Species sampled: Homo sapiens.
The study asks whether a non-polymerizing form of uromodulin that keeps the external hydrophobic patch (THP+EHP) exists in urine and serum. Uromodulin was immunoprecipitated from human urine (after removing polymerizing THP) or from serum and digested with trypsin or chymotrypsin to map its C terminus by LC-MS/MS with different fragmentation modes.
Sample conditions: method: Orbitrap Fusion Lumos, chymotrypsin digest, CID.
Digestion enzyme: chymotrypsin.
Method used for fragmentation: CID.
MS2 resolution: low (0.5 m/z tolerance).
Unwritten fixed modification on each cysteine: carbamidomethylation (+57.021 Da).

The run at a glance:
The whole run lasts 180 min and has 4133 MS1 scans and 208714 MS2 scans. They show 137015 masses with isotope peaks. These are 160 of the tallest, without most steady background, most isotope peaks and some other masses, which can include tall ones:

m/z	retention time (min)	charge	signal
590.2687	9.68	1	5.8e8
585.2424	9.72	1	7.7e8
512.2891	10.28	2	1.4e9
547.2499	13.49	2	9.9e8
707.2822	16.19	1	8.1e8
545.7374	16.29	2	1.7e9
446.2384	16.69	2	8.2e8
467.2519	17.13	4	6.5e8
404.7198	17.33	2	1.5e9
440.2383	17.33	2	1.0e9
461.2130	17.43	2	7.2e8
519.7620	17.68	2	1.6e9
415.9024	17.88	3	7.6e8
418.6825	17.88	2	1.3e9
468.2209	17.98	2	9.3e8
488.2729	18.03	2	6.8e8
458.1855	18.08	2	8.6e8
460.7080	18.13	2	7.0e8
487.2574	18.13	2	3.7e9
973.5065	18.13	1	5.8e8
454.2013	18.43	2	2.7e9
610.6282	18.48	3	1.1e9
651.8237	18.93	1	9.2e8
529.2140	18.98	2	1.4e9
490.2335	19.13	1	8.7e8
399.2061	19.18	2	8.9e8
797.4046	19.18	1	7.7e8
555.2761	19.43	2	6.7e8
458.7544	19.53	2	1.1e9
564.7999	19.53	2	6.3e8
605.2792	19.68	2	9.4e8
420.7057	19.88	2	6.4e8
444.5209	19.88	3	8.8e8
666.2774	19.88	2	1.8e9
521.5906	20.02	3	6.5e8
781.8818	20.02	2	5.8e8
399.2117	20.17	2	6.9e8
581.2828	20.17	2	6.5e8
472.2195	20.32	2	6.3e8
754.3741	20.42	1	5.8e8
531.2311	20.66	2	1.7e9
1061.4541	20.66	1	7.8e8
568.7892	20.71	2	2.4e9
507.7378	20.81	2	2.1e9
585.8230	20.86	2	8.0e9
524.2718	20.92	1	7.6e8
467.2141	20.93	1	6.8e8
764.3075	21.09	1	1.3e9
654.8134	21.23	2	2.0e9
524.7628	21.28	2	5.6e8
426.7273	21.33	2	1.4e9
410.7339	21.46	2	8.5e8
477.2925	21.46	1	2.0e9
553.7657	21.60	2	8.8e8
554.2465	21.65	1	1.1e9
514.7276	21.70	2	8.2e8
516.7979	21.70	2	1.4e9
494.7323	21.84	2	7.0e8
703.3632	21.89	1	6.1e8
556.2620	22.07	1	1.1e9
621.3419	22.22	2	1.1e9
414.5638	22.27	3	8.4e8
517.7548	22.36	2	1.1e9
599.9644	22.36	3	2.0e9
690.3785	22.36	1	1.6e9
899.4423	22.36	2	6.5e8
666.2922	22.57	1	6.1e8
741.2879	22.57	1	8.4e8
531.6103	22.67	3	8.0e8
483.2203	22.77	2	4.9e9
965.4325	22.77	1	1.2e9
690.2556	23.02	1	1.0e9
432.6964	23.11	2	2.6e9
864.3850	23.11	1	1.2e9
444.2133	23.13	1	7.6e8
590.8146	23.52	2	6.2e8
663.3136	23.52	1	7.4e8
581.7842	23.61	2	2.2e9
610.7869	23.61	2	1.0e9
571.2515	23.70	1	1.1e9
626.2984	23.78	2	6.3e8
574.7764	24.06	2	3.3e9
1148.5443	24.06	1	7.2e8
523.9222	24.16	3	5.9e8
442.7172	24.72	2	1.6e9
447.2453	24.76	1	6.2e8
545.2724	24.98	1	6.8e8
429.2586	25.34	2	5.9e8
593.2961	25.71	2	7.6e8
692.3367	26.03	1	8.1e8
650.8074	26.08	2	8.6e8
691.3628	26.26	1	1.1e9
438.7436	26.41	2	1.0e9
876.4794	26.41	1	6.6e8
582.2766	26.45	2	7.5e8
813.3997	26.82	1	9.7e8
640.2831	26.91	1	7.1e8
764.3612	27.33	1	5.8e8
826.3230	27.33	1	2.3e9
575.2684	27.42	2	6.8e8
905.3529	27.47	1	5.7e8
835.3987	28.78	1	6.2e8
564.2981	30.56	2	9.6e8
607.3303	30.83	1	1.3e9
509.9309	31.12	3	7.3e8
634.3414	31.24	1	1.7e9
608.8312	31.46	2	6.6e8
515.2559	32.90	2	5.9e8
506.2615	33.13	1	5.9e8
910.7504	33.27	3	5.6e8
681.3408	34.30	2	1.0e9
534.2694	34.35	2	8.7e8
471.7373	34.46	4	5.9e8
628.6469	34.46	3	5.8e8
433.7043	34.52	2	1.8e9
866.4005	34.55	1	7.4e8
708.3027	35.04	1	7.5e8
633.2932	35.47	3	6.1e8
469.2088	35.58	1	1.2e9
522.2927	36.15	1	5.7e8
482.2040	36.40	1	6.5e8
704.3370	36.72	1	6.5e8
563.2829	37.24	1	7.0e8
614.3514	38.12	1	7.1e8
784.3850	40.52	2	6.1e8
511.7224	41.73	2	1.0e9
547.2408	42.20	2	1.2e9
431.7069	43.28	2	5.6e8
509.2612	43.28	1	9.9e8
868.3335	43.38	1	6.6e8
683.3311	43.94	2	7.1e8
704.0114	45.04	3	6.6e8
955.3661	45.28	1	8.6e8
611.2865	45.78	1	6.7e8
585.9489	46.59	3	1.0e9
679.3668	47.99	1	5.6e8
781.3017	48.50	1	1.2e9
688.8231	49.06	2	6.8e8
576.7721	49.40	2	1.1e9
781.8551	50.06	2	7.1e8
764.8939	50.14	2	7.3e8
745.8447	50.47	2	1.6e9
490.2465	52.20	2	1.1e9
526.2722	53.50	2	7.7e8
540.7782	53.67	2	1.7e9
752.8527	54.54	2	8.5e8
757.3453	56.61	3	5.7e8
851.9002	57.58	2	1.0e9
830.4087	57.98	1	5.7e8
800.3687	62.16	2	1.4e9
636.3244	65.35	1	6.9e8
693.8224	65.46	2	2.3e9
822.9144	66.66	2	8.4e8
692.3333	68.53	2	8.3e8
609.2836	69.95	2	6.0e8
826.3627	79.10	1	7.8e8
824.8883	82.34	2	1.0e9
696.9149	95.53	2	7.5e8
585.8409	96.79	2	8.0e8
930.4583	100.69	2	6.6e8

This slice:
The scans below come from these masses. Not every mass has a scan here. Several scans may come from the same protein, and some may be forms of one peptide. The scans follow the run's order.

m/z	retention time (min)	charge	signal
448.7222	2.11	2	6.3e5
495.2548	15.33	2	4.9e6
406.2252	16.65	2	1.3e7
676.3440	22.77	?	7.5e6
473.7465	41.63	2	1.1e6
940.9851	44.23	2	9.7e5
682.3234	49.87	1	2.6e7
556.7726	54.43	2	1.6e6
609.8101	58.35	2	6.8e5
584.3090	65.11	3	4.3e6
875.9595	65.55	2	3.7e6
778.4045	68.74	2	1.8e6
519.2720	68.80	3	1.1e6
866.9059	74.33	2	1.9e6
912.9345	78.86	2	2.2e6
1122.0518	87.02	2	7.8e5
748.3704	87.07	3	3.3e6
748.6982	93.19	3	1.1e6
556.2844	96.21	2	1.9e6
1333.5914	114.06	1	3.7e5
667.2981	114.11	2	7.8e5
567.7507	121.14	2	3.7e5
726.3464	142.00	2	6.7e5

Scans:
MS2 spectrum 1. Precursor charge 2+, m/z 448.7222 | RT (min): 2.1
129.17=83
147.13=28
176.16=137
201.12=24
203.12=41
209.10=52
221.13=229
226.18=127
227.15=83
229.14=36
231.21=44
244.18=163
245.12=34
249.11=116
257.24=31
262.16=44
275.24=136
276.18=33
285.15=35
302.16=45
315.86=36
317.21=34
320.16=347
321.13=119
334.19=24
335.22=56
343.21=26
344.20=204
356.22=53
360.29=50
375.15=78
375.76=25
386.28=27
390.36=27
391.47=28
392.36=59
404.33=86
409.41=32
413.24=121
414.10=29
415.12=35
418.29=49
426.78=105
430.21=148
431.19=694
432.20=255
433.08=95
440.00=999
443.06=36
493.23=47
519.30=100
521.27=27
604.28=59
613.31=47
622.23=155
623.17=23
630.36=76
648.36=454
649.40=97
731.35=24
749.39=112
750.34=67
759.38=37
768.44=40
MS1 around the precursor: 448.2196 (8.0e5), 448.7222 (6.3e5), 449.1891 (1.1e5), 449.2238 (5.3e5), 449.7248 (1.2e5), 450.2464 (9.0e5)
Candidate sequences:
1. FTEDEKK (confidence 99%)
Protein: Klotho (KL, Q9UEF7) (or a close relative)
Peak assignments:
* 440.00 = p-H2O++
* 648.36 = y(5)+
* 221.13 = a(2)+
* 622.23 = b(5)+
* 275.24 = y(2)+
* 249.11 = b(2)+
* 749.39 = y(6)+
* 519.30 = y(4)+
* 649.40 = y(5)+ iso1
* 404.33 = y(3)+
* 129.17 = y(1)-H2O+
* 630.36 = y(5)-H2O+
* 604.28 = b(5)-H2O+
* 493.23 = b(4)+
* 231.21 = b(2)-H2O+
* 257.24 = y(2)-H2O+
* 147.13 = y(1)+
* 386.28 = y(3)-H2O+
* 731.35 = y(6)-H2O+
* 623.17 = b(5)+ iso1

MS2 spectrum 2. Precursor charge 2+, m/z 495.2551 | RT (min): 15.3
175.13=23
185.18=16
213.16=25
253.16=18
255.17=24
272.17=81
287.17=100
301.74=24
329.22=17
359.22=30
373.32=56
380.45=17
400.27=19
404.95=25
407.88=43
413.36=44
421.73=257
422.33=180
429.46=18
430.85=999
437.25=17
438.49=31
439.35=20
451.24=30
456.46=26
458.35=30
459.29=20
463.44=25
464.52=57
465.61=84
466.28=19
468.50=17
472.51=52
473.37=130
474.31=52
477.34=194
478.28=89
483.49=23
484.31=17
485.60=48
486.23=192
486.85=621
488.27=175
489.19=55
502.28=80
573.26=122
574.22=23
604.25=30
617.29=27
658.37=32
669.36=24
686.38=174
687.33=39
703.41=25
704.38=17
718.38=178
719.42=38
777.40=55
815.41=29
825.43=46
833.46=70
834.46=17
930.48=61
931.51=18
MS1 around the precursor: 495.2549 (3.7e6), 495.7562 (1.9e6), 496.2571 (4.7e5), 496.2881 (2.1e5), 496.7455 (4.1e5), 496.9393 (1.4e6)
Candidate sequences:
1. RDTEALRE (confidence 99%)
Protein: Klotho (KL, Q9UEF7)
Peak assignments:
* 421.73 = b(7)++
* 486.23 = p-H2O++
* 718.38 = y(6)+
* 488.27 = y(4)+
* 686.38 = b(6)+
* 573.26 = b(5)+
* 287.17 = y(2)-NH3+ or b(5)++
* 272.17 = b(2)+
* 502.28 = b(4)+
* 833.46 = y(7)+
* 373.32 = b(3)+
* 489.19 = y(4)+ iso1
* 825.43 = b(7)-NH3+
* 687.33 = b(6)+ iso1
* 719.42 = y(6)+ iso1
* 658.37 = a(6)+
* 815.41 = y(7)-H2O+
* 617.29 = y(5)+
* 255.17 = b(2)-NH3+
* 669.36 = b(6)-NH3+
* 574.22 = b(5)+ iso1
* 834.46 = y(7)+ iso1

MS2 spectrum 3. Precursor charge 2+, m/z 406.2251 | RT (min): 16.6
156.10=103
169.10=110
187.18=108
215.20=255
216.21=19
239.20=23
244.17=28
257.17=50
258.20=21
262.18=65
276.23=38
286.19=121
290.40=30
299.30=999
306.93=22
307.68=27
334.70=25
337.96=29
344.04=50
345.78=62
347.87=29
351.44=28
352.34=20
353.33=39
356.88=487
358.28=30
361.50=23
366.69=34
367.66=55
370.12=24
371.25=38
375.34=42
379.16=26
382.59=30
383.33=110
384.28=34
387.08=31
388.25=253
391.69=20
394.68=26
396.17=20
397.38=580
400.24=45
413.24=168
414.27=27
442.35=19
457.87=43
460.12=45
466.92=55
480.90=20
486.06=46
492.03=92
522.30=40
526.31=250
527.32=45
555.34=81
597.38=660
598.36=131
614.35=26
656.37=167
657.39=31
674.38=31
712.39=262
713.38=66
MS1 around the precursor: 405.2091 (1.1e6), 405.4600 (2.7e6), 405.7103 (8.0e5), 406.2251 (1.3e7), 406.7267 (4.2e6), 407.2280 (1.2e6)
Candidate sequences:
1. VDALRTH (confidence 90%)
Peak assignments:
* 299.30 = y(5)++
* 597.38 = y(5)+
* 397.38 = p-H2O++
* 356.88 = y(6)++
* 712.39 = y(6)+
* 215.20 = b(2)+
* 526.31 = y(4)+
* 413.24 = y(3)+
* 656.37 = b(6)+
* 598.36 = y(5)+ iso1
* 286.19 = b(3)+
* 187.18 = a(2)+
* 156.10 = y(1)+
* 555.34 = b(5)+
* 713.38 = y(6)+ iso1
* 257.17 = y(2)+
* 371.25 = a(4)+
* 657.39 = b(6)+ iso1
* 414.27 = y(3)+ iso1
* 239.20 = y(2)-H2O+
* 396.17 = y(3)-NH3+

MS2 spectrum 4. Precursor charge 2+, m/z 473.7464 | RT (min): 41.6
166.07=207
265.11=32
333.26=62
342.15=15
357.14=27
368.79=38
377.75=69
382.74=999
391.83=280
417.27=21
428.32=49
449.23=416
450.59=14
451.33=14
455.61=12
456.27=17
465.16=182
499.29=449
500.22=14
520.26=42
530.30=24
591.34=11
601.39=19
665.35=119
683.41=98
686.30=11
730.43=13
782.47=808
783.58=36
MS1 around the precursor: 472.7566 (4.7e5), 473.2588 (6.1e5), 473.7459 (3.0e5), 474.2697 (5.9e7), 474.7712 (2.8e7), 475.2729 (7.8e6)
Candidate sequences:
1. DTEALREL (confidence 85%)
Protein: Klotho (KL, Q9UEF7)
Peak assignments: no ion series assigned

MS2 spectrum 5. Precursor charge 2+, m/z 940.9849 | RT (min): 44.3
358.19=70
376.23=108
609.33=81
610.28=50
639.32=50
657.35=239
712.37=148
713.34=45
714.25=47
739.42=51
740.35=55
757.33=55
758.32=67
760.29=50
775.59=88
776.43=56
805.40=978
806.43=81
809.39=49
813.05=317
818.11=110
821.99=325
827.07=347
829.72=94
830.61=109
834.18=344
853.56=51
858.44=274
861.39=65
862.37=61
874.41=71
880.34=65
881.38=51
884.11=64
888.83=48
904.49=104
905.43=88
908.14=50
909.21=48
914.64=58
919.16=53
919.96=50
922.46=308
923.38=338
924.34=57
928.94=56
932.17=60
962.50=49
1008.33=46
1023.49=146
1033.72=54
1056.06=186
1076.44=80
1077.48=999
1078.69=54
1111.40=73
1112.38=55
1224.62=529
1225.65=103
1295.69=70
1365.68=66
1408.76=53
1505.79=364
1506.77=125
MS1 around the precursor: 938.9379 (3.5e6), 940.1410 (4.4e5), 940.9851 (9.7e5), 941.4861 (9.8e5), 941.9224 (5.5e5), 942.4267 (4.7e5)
Candidate sequences:
1. THHPLAPPGDSRN[+0.9840]ASLPL (confidence 80%)
Protein: Klotho (KL, Q9UEF7), if the peptide is right
Peak assignments:
* 1224.62 = y(12)+
* 1505.79 = y(15)+
* 827.07 = b(16)++
* 821.99 = y(16)++
* 813.05 = y(16)-H2O++
* 858.44 = y(8)+
* 657.35 = b(6)+
* 1023.49 = b(10)+
* 1506.77 = y(15)+ iso1
* 376.23 = b(3)+
* 1225.65 = y(12)+ iso1
* 1295.69 = y(13)+
* 358.19 = b(3)-H2O+
* 932.17 = p-H2O++
* 1408.76 = y(14)+
* 639.32 = b(6)-H2O+

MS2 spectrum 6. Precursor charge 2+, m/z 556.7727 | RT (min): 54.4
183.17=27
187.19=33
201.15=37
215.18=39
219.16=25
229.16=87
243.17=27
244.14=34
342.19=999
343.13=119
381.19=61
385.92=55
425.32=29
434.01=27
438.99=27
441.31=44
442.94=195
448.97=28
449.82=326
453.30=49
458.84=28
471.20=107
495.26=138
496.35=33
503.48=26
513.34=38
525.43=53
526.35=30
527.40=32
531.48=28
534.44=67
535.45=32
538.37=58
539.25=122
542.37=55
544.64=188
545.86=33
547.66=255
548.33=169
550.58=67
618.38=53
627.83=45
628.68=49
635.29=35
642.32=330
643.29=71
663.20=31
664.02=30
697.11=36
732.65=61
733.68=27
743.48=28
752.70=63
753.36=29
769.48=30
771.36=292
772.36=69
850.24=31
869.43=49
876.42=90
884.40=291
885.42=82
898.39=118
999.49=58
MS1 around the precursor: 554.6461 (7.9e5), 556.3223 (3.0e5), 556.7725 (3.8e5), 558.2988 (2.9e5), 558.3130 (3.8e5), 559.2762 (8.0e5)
Candidate sequences:
1. IDLEFNHPQ (confidence 99%)
Protein: Klotho (KL, Q9UEF7)
Peak assignments:
* 342.19 = b(3)+
* 642.32 = y(5)+
* 771.36 = y(6)+
* 884.40 = y(7)+
* 547.66 = p-H2O++
* 442.94 = y(7)++
* 495.26 = y(4)+
* 471.20 = b(4)+
* 229.16 = b(2)+
* 885.42 = y(7)+ iso1
* 643.29 = y(5)+ iso1
* 772.36 = y(6)+ iso1
* 381.19 = y(3)+
* 999.49 = y(8)+
* 618.38 = b(5)+
* 869.43 = b(7)+
* 453.30 = b(4)-H2O+
* 201.15 = a(2)+
* 244.14 = y(2)+
* 496.35 = y(4)+ iso1
* 753.36 = y(6)-H2O+

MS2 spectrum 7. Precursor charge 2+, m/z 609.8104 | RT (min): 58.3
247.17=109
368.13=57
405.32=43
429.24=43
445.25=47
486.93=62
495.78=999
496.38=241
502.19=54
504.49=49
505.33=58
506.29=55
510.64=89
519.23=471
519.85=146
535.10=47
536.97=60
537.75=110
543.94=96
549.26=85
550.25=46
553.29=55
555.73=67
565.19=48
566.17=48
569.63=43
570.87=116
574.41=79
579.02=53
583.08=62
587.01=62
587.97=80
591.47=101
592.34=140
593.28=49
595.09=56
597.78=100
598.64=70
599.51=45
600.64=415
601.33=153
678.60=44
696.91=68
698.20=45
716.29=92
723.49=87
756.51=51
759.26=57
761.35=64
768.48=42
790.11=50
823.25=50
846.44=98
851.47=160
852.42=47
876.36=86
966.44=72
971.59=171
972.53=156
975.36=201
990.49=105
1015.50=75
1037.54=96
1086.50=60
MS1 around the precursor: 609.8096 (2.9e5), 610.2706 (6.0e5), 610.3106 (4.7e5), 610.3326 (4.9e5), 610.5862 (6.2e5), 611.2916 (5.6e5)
Candidate sequences:
1. DLPQRLQDAY (confidence 99%)
Protein: Klotho (KL, Q9UEF7)
Peak assignments:
* 495.78 = y(8)++
* 519.23 = b(9)++
* 600.64 = p-H2O++
* 851.47 = b(7)+
* 592.34 = b(5)-H2O+
* 990.49 = y(8)+
* 1037.54 = b(9)+
* 723.49 = b(6)+
* 876.36 = y(7)-NH3+
* 966.44 = b(8)+
* 1086.50 = y(9)-NH3+
* 368.13 = y(3)+
* 852.42 = b(7)+ iso1

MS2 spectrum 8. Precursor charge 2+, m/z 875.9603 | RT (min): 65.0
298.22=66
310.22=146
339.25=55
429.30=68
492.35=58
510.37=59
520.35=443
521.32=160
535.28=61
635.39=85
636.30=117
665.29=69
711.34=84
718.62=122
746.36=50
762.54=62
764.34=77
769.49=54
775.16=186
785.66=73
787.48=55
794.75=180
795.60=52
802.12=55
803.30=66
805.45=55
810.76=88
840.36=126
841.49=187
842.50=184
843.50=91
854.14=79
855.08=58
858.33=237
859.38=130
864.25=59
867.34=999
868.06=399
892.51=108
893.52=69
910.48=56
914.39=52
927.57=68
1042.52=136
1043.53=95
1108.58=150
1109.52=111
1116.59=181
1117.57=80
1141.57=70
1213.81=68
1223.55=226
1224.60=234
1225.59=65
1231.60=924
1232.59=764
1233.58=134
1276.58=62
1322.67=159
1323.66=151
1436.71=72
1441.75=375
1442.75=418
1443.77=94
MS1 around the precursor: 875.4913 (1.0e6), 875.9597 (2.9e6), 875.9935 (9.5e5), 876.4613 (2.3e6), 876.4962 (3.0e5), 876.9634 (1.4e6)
Candidate sequences:
1. TTILVDSEKEDPIKY (confidence 99%)
Protein: Klotho (KL, Q9UEF7)
Peak assignments:
* 867.34 = p-H2O++
* 1231.60 = b(11)+
* 1232.59 = b(11)+ iso1
* 520.35 = y(4)+
* 1442.75 = b(13)+ iso1
* 1441.75 = b(13)+
* 1223.55 = y(10)+
* 841.49 = b(8)-H2O+
* 775.16 = y(13)++
* 1116.59 = b(10)+
* 521.32 = y(4)+ iso1
* 1322.67 = y(11)+
* 1323.66 = y(11)+ iso1
* 1108.58 = y(9)+
* 310.22 = y(2)+
* 718.62 = y(12)++
* 1109.52 = y(9)+ iso1
* 892.51 = y(7)+
* 635.39 = y(5)+
* 1117.57 = b(10)+ iso1
* 764.34 = y(6)+
* 893.52 = y(7)+ iso1
* 429.30 = b(4)+
* 298.22 = b(3)-H2O+
* 510.37 = b(5)-H2O+
* 746.36 = y(6)-H2O+

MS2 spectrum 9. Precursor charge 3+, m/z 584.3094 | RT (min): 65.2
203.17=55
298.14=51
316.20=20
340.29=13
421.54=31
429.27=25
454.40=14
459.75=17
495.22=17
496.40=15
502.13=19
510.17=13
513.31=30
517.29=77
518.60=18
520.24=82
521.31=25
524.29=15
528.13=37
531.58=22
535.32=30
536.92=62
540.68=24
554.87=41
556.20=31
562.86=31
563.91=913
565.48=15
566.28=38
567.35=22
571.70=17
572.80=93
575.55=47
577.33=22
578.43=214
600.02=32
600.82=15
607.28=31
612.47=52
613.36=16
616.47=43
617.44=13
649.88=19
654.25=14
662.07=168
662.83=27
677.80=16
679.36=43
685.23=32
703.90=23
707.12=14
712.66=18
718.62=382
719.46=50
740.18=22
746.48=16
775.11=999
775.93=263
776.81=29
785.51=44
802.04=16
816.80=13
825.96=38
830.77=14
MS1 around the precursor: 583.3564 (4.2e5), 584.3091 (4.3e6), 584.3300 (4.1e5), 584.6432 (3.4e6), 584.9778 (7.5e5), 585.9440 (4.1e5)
The same neutral mass as scan 8, in a different charge state and at about the same time. Shared peaks include scan 8's b(4)+, y(4)+, y(12)++ and y(13)++.
Candidate sequences:
1. TTILVDSEKEDPIKY (confidence 99%)
Protein: Klotho (KL, Q9UEF7)
Peak assignments:
* 775.11 = y(13)++
* 718.62 = y(12)++
* 578.43 = p-H2O+++
* 662.07 = y(11)++
* 520.24 = y(4)+
* 203.17 = b(2)+
* 612.47 = y(10)++
* 785.51 = b(14)++
* 616.47 = b(11)++
* 554.87 = y(9)++
* 521.31 = y(4)+ iso1
* 429.27 = b(4)+
* 316.20 = b(3)+

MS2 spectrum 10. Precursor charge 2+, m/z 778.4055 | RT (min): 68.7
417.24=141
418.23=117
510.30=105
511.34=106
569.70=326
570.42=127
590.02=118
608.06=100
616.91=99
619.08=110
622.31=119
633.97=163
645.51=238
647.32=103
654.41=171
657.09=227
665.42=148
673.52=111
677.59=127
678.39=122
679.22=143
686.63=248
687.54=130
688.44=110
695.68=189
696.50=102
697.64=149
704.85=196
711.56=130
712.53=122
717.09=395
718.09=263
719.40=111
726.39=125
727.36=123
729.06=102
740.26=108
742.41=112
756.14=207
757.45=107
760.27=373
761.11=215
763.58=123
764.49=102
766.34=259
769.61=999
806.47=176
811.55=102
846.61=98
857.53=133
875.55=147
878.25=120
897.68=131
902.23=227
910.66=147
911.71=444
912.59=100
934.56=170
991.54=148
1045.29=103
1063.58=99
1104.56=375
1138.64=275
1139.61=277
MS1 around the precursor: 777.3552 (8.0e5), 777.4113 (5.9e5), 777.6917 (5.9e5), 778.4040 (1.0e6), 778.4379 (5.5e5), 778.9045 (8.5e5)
Against scan 1, this peptide measures about 659.37 Da heavier. The peaks in common include that scan's b(5)+. Moved by the same mass: that scan's y(1)+ to 806.47 (y(7)+ here), y(2)+ to 934.56 (y(8)+ here), y(3)+ to 1063.58 (y(9)+ here).
Candidate sequences:
1. FTEDEKKLIQGTF (confidence 99%)
Protein: Klotho (KL, Q9UEF7)
Peak assignments:
* 769.61 = p-H2O++
* 1104.56 = b(9)+
* 806.47 = y(7)+
* 934.56 = y(8)+
* 991.54 = b(8)+
* 622.31 = b(5)+
* 590.02 = y(10)++
* 1063.58 = y(9)+

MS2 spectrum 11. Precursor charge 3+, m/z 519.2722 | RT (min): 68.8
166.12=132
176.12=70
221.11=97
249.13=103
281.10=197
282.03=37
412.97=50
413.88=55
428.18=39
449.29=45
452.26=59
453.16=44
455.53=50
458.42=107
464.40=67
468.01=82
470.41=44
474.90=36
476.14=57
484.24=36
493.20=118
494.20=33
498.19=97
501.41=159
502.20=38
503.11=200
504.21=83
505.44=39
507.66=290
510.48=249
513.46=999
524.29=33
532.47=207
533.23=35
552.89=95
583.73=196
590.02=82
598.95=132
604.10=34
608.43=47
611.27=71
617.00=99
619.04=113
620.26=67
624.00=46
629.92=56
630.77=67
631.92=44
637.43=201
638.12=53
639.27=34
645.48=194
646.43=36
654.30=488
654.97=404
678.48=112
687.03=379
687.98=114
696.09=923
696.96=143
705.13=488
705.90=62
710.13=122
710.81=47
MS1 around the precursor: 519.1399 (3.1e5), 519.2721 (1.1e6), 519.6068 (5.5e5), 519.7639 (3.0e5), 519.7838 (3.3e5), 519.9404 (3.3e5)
Candidate sequences:
1. FTEDEKKLIQGTF (confidence 99%)
Protein: Klotho (KL, Q9UEF7)
Peak assignments:
* 513.46 = p-H2O+++
* 696.09 = b(12)++
* 654.30 = y(11)++
* 705.13 = y(12)++
* 687.03 = b(12)-H2O++
* 532.47 = y(9)++
* 645.48 = b(11)++ or y(11)-H2O++
* 166.12 = y(1)+
* 493.20 = b(4)+
* 678.48 = y(6)+
* 249.13 = b(2)+
* 617.00 = b(10)++
* 221.11 = a(2)+
* 552.89 = b(9)++
* 468.01 = y(8)++
* 590.02 = y(10)++
* 452.26 = y(4)+
* 494.20 = b(4)+ iso1

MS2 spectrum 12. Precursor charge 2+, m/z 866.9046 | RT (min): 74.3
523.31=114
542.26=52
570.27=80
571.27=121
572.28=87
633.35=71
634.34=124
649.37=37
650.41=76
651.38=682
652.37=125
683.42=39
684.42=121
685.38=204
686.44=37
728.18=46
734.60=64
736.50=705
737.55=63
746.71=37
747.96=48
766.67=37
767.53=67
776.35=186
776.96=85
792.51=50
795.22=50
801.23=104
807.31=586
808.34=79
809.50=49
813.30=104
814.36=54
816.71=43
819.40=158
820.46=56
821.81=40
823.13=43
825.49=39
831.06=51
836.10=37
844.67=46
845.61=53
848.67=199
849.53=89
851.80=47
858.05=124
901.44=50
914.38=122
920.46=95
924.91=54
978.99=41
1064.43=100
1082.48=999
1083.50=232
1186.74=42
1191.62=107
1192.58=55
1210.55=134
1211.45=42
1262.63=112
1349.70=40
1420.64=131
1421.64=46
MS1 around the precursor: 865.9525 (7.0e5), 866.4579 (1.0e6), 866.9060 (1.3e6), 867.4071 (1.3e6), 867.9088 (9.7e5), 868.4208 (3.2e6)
Candidate sequences:
1. GAPSPLQPATGDVASDSY (confidence 99%)
Protein: Klotho (KL, Q9UEF7)
Peak assignments:
* 1082.48 = y(11)+
* 651.38 = b(7)+
* 1083.50 = y(11)+ iso1
* 819.40 = b(9)+
* 1210.55 = y(12)+
* 1420.64 = y(14)+
* 652.37 = b(7)+ iso1
* 634.34 = b(7)-NH3+
* 858.05 = p-H2O++
* 914.38 = y(9)+
* 523.31 = b(6)+
* 1262.63 = b(14)+
* 1191.62 = b(13)+
* 813.30 = y(8)+
* 1064.43 = y(11)-H2O+
* 920.46 = b(10)+
* 633.35 = b(7)-H2O+
* 820.46 = b(9)+ iso1
* 814.36 = y(8)+ iso1
* 542.26 = y(5)+
* 1421.64 = y(14)+ iso1
* 1211.45 = y(12)+ iso1
* 1349.70 = b(15)+

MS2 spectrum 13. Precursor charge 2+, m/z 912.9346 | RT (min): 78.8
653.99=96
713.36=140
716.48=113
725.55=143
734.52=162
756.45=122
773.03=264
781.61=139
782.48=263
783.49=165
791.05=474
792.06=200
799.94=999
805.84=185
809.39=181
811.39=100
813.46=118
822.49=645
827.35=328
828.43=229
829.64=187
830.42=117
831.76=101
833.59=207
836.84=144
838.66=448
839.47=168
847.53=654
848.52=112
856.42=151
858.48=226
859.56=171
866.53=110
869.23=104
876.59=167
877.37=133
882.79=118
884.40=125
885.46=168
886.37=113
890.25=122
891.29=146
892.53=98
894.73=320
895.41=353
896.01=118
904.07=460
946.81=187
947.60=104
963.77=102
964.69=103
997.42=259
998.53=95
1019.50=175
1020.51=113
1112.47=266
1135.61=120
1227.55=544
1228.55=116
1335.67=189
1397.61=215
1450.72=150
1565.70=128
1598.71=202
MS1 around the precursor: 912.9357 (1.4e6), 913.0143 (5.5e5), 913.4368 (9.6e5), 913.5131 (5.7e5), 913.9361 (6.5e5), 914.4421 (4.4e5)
Candidate sequences:
1. IISNGIDDGLHAEDDQL (confidence 99%)
Protein: Klotho (KL, Q9UEF7)
Peak assignments:
* 799.94 = y(15)++
* 847.53 = b(16)++ or y(16)-H2O++
* 1227.55 = y(11)+
* 791.05 = y(15)-H2O++
* 904.07 = p-H2O++
* 827.35 = y(7)+
* 1112.47 = y(10)+
* 997.42 = y(9)+
* 1397.61 = y(13)+
* 1598.71 = y(15)+
* 1335.67 = b(13)+
* 809.39 = y(7)-H2O+
* 885.46 = b(9)+
* 856.42 = y(16)++
* 1450.72 = b(14)+
* 713.36 = b(7)+
* 1565.70 = b(15)+
* 756.45 = y(14)++
* 1135.61 = b(11)+
* 1228.55 = y(11)+ iso1
* 886.37 = b(9)+ iso1
* 811.39 = b(8)-NH3+

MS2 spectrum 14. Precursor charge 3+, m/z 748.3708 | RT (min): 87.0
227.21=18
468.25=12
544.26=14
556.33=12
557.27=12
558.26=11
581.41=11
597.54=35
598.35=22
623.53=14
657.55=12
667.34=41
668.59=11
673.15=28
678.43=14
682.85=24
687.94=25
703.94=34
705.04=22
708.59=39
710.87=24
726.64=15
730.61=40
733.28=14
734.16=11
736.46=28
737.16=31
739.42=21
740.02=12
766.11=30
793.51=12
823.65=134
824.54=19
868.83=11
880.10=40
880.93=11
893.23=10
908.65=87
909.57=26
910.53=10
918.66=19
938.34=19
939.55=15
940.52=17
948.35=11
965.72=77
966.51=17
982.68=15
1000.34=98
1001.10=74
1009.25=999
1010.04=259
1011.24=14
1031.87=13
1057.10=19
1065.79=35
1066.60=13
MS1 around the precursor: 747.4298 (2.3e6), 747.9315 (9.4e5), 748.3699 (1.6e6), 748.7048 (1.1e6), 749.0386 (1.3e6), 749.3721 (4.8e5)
Relative to scan 13, this peptide measures about 418.24 Da heavier. Shifted by that mass, divided by the ion's charge: that scan's y(14)++ to 965.72 (y(17)++ here), y(15)++ to 1009.25 (y(18)++ here), y(16)++ to 1065.79 (y(19)++ here).
Candidate sequences:
1. IISNGIDDGLHAEDDQLRVY (confidence 99%)
Protein: Klotho (KL, Q9UEF7)
Peak assignments:
* 1009.25 = y(18)++
* 823.65 = y(14)++
* 1000.34 = y(18)-H2O++ or y(18)-NH3++
* 908.65 = y(16)++ or y(7)+
* 965.72 = y(17)++
* 880.10 = y(15)++
* 708.59 = y(12)++
* 1065.79 = y(19)++
* 766.11 = y(13)++
* 673.15 = y(18)+++
* 710.87 = y(19)+++

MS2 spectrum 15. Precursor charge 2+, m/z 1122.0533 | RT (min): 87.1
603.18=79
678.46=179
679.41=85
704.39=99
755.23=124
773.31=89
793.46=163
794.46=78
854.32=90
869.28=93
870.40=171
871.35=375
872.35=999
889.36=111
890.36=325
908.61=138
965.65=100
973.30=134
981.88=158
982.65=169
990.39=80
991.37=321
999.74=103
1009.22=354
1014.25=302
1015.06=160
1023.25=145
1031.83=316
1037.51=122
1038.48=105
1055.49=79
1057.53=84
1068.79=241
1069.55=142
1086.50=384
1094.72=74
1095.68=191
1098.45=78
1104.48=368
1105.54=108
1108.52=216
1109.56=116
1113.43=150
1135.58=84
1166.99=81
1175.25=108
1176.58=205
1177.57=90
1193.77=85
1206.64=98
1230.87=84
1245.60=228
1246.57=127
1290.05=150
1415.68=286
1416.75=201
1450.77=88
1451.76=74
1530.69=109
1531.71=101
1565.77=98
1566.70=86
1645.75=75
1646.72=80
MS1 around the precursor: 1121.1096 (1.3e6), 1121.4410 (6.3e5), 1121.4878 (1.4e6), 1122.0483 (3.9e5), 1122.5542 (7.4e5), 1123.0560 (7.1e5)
Relative to scan 13, the neutral mass is about 418.24 Da heavier. The peaks in common include that scan's b(11)+, b(14)+ and b(15)+. Shifted by that mass, divided by the ion's charge: scan 13's y(7)+ to 1245.60 (y(10)+ here), y(9)+ to 1415.68 (y(12)+ here), y(10)+ to 1530.69 (y(13)+ here), y(11)+ to 1645.75 (y(14)+ here), y(14)++ to 965.65 (y(17)++ here).
Candidate sequences:
1. IISNGIDDGLHAEDDQLRVY (confidence 99%)
Protein: Klotho (KL, Q9UEF7)
Peak assignments:
* 1009.22 = y(18)++
* 1031.83 = b(19)++
* 1415.68 = y(12)+
* 1245.60 = y(10)+
* 1108.52 = y(9)+
* 1416.75 = y(12)+ iso1
* 678.46 = y(5)+
* 793.46 = y(6)+
* 908.61 = y(7)+ or y(16)++
* 1246.57 = y(10)+ iso1
* 1037.51 = y(8)+
* 1109.56 = y(9)+ iso1
* 1530.69 = y(13)+
* 1531.71 = y(13)+ iso1
* 965.65 = y(17)++
* 1565.77 = b(15)+
* 1206.64 = b(12)+
* 1450.77 = b(14)+
* 1566.70 = b(15)+ iso1
* 679.41 = y(5)+ iso1
* 1135.58 = b(11)+
* 1646.72 = y(14)+ iso1
* 794.46 = y(6)+ iso1
* 1645.75 = y(14)+
* 1451.76 = b(14)+ iso1

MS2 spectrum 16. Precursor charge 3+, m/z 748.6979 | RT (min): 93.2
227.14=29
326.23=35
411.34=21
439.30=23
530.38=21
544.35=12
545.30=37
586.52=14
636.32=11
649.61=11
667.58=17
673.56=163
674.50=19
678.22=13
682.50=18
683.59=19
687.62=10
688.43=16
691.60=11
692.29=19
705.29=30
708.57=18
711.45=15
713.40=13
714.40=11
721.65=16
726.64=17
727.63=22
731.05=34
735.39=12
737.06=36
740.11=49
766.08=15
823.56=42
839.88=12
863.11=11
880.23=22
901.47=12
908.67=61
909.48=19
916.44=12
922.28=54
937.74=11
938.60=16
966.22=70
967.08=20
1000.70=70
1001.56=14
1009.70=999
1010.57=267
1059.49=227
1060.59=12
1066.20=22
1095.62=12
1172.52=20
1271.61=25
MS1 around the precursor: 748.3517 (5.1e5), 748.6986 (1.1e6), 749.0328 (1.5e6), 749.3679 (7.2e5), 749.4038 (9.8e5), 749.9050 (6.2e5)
Relative to scan 14, this peptide measures about 0.98 Da heavier. Recurring here: scan 14's y(14)++, y(15)++, y(17)++, y(18)++, y(18)+++ and y(19)++.
Candidate sequences:
1. IISN[+0.9840]GIDDGLHAEDDQLRVY (confidence 80%)
Protein: Klotho (KL, Q9UEF7), if the peptide is right
Peak assignments:
* 1009.70 = y(18)++
* 673.56 = y(18)+++
* 966.22 = y(17)++
* 823.56 = y(14)++
* 227.14 = b(2)+
* 880.23 = y(15)++
* 1066.20 = y(19)++
* 411.34 = b(4)-H2O+

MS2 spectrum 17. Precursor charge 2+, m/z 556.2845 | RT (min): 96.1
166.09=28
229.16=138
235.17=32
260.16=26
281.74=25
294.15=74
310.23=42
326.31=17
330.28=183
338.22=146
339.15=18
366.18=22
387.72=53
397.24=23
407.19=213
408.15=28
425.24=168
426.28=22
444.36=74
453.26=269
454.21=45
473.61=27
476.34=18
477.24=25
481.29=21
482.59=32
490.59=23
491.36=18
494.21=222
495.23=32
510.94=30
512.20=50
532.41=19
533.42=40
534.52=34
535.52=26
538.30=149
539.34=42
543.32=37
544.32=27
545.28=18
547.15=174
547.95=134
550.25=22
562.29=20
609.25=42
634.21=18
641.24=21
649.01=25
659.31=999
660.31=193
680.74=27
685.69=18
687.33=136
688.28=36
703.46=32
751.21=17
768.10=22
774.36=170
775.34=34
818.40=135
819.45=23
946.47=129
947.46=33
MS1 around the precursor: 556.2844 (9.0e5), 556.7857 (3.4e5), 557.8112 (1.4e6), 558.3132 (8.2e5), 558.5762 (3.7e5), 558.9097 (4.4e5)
Candidate sequences:
1. [-17.0265]-QLLDPHMKF (confidence 99%)
Protein: Klotho (KL, Q9UEF7)
Peak assignments:
* 659.31 = y(5)+
* 453.26 = b(4)+
* 407.19 = y(3)-H2O+
* 660.31 = y(5)+ iso1
* 330.28 = y(5)++
* 547.15 = p-H2O++
* 774.36 = y(6)+
* 425.24 = y(3)+
* 338.22 = b(3)+
* 687.33 = b(6)+
* 818.40 = b(7)+
* 946.47 = b(8)+
* 294.15 = y(2)+
* 444.36 = y(7)++
* 387.72 = y(6)++
* 454.21 = b(4)+ iso1
* 310.23 = a(3)+
* 688.28 = b(6)+ iso1
* 775.34 = y(6)+ iso1
* 947.46 = b(8)+ iso1
* 166.09 = y(1)+
* 281.74 = y(4)++
* 819.45 = b(7)+ iso1
* 550.25 = b(5)+
* 426.28 = y(3)+ iso1
* 562.29 = y(4)+

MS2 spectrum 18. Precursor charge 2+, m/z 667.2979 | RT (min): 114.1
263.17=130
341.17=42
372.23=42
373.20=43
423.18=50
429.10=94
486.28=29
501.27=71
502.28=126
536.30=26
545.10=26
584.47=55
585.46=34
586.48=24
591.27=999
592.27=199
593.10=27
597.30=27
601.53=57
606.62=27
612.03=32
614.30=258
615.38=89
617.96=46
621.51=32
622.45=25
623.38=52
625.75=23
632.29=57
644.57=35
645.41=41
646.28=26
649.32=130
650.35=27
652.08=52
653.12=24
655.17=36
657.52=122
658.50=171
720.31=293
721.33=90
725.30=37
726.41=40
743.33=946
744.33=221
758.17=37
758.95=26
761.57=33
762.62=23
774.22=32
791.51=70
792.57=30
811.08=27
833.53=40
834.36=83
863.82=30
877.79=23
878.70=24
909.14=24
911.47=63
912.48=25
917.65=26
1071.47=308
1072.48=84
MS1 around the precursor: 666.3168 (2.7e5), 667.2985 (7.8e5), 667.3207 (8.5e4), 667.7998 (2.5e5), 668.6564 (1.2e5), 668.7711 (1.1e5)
Candidate sequences:
1. QADWIEPACPF (confidence 99%)
Protein: Klotho (KL, Q9UEF7)
Peak assignments:
* 591.27 = y(5)+
* 743.33 = b(6)+
* 1071.47 = b(9)+
* 720.31 = y(6)+
* 614.30 = b(5)+
* 744.33 = b(6)+ iso1
* 592.27 = y(5)+ iso1
* 658.50 = p-H2O++
* 263.17 = y(2)+
* 721.33 = y(6)+ iso1
* 615.38 = b(5)+ iso1
* 1072.48 = b(9)+ iso1
* 501.27 = b(4)+
* 911.47 = b(8)+
* 423.18 = y(3)+
* 726.41 = b(6)-NH3+
* 725.30 = b(6)-H2O+
* 597.30 = b(5)-NH3+
* 912.48 = b(8)+ iso1

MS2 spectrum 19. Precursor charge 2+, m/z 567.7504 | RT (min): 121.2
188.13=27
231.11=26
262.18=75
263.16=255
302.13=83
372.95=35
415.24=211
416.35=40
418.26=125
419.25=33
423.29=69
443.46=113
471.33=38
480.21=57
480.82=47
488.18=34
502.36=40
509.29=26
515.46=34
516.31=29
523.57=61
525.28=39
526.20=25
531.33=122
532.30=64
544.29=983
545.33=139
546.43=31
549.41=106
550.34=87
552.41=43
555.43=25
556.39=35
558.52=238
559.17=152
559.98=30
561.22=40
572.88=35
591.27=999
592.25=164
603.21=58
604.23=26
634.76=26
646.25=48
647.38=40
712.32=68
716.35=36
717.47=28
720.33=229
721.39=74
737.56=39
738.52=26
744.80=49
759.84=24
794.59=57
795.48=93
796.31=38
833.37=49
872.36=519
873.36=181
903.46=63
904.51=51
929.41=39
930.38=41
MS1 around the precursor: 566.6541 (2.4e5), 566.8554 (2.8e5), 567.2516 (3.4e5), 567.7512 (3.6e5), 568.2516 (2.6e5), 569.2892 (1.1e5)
Relative to scan 18, the neutral mass is about 199.10 Da lighter. Shared peaks include scan 18's y(2)+, y(3)+, y(5)+ and y(6)+. Shifted by that mass: that scan's b(4)+ to 302.13 (b(2)+ here), b(5)+ to 415.24 (b(3)+ here), b(6)+ to 544.29 (b(4)+ here), b(8)+ to 712.32 (b(6)+ here), b(9)+ to 872.36 (b(7)+ here).
Candidate sequences:
1. DWIEPACPF (confidence 99%)
Protein: Klotho (KL, Q9UEF7)
Peak assignments:
* 591.27 = y(5)+
* 544.29 = b(4)+
* 872.36 = b(7)+
* 263.16 = y(2)+
* 558.52 = p-H2O++
* 720.33 = y(6)+
* 415.24 = b(3)+
* 873.36 = b(7)+ iso1
* 592.25 = y(5)+ iso1
* 545.33 = b(4)+ iso1
* 302.13 = b(2)+
* 721.39 = y(6)+ iso1
* 423.29 = y(3)+
* 712.32 = b(6)+
* 833.37 = y(7)+
* 416.35 = b(3)+ iso1

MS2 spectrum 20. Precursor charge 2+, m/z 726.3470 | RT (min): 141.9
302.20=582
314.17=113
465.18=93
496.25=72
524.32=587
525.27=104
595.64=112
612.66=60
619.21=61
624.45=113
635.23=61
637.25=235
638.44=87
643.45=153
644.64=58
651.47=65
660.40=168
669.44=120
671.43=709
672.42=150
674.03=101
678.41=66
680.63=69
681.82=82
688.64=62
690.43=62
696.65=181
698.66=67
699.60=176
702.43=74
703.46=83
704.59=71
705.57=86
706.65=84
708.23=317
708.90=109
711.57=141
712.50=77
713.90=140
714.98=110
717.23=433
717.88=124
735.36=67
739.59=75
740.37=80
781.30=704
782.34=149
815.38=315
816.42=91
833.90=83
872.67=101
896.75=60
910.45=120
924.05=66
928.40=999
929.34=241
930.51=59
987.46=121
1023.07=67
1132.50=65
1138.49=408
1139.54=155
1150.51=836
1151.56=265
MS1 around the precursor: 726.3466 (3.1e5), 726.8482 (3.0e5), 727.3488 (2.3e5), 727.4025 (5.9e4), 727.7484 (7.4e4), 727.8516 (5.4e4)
Candidate sequences:
1. LAEPIFGSGDYPW (confidence 99%)
Protein: Klotho (KL, Q9UEF7)
Peak assignments:
* 928.40 = y(8)+
* 1150.51 = b(11)+
* 671.43 = b(6)+
* 781.30 = y(7)+
* 524.32 = b(5)+
* 302.20 = y(2)+
* 717.23 = p-H2O++
* 1138.49 = y(10)+
* 815.38 = b(8)+
* 1151.56 = b(11)+ iso1
* 929.34 = y(8)+ iso1
* 637.25 = y(5)+
* 1139.54 = y(10)+ iso1
* 672.42 = b(6)+ iso1
* 782.34 = y(7)+ iso1
* 987.46 = b(10)+
* 314.17 = b(3)+
* 525.27 = b(5)+ iso1
* 465.18 = y(3)+
* 816.42 = b(8)+ iso1
* 638.44 = y(5)+ iso1
* 496.25 = a(5)+
* 1132.50 = b(11)-H2O+
* 619.21 = y(5)-H2O+

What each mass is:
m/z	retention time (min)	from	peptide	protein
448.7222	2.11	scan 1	FTEDEKK	KL (or a close relative)
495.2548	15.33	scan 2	RDTEALRE	KL
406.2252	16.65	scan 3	VDALRTH	-
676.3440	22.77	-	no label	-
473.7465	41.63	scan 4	DTEALREL	KL
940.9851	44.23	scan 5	THHPLAPPGDSRN[+0.9840]ASLPL (uncertain)	KL, if the peptide is right
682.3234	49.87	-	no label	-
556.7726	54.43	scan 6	IDLEFNHPQ	KL
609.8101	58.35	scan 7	DLPQRLQDAY	KL
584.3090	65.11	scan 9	TTILVDSEKEDPIKY	KL
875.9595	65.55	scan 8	TTILVDSEKEDPIKY	KL
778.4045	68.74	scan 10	FTEDEKKLIQGTF	KL
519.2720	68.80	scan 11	FTEDEKKLIQGTF	KL
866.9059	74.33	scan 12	GAPSPLQPATGDVASDSY	KL
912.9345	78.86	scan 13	IISNGIDDGLHAEDDQL	KL
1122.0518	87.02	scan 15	IISNGIDDGLHAEDDQLRVY	KL
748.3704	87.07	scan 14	IISNGIDDGLHAEDDQLRVY	KL
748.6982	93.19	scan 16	IISN[+0.9840]GIDDGLHAEDDQLRVY (uncertain)	KL, if the peptide is right
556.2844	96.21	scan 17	[-17.0265]-QLLDPHMKF	KL
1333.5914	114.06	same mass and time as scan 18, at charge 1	QADWIEPACPF	KL
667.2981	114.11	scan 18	QADWIEPACPF	KL
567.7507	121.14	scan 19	DWIEPACPF	KL
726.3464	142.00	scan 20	LAEPIFGSGDYPW	KL

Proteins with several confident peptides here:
- Scans 1, 2, 4, 6, 7, 8, 9, 10, 11, 12, 13, 14, 15, 17, 18, 19 and 20: 14 peptides of Klotho (KL, Q9UEF7). These scans cover residues 112-129, 134-142, 195-204, 378-386, 401-409, 731-741, 760-772, 789-801, 810-824 and 870-889 of its 1012 residues. 1 of the peptides could also come from a close relative. Scans 5 and 16 may belong here too.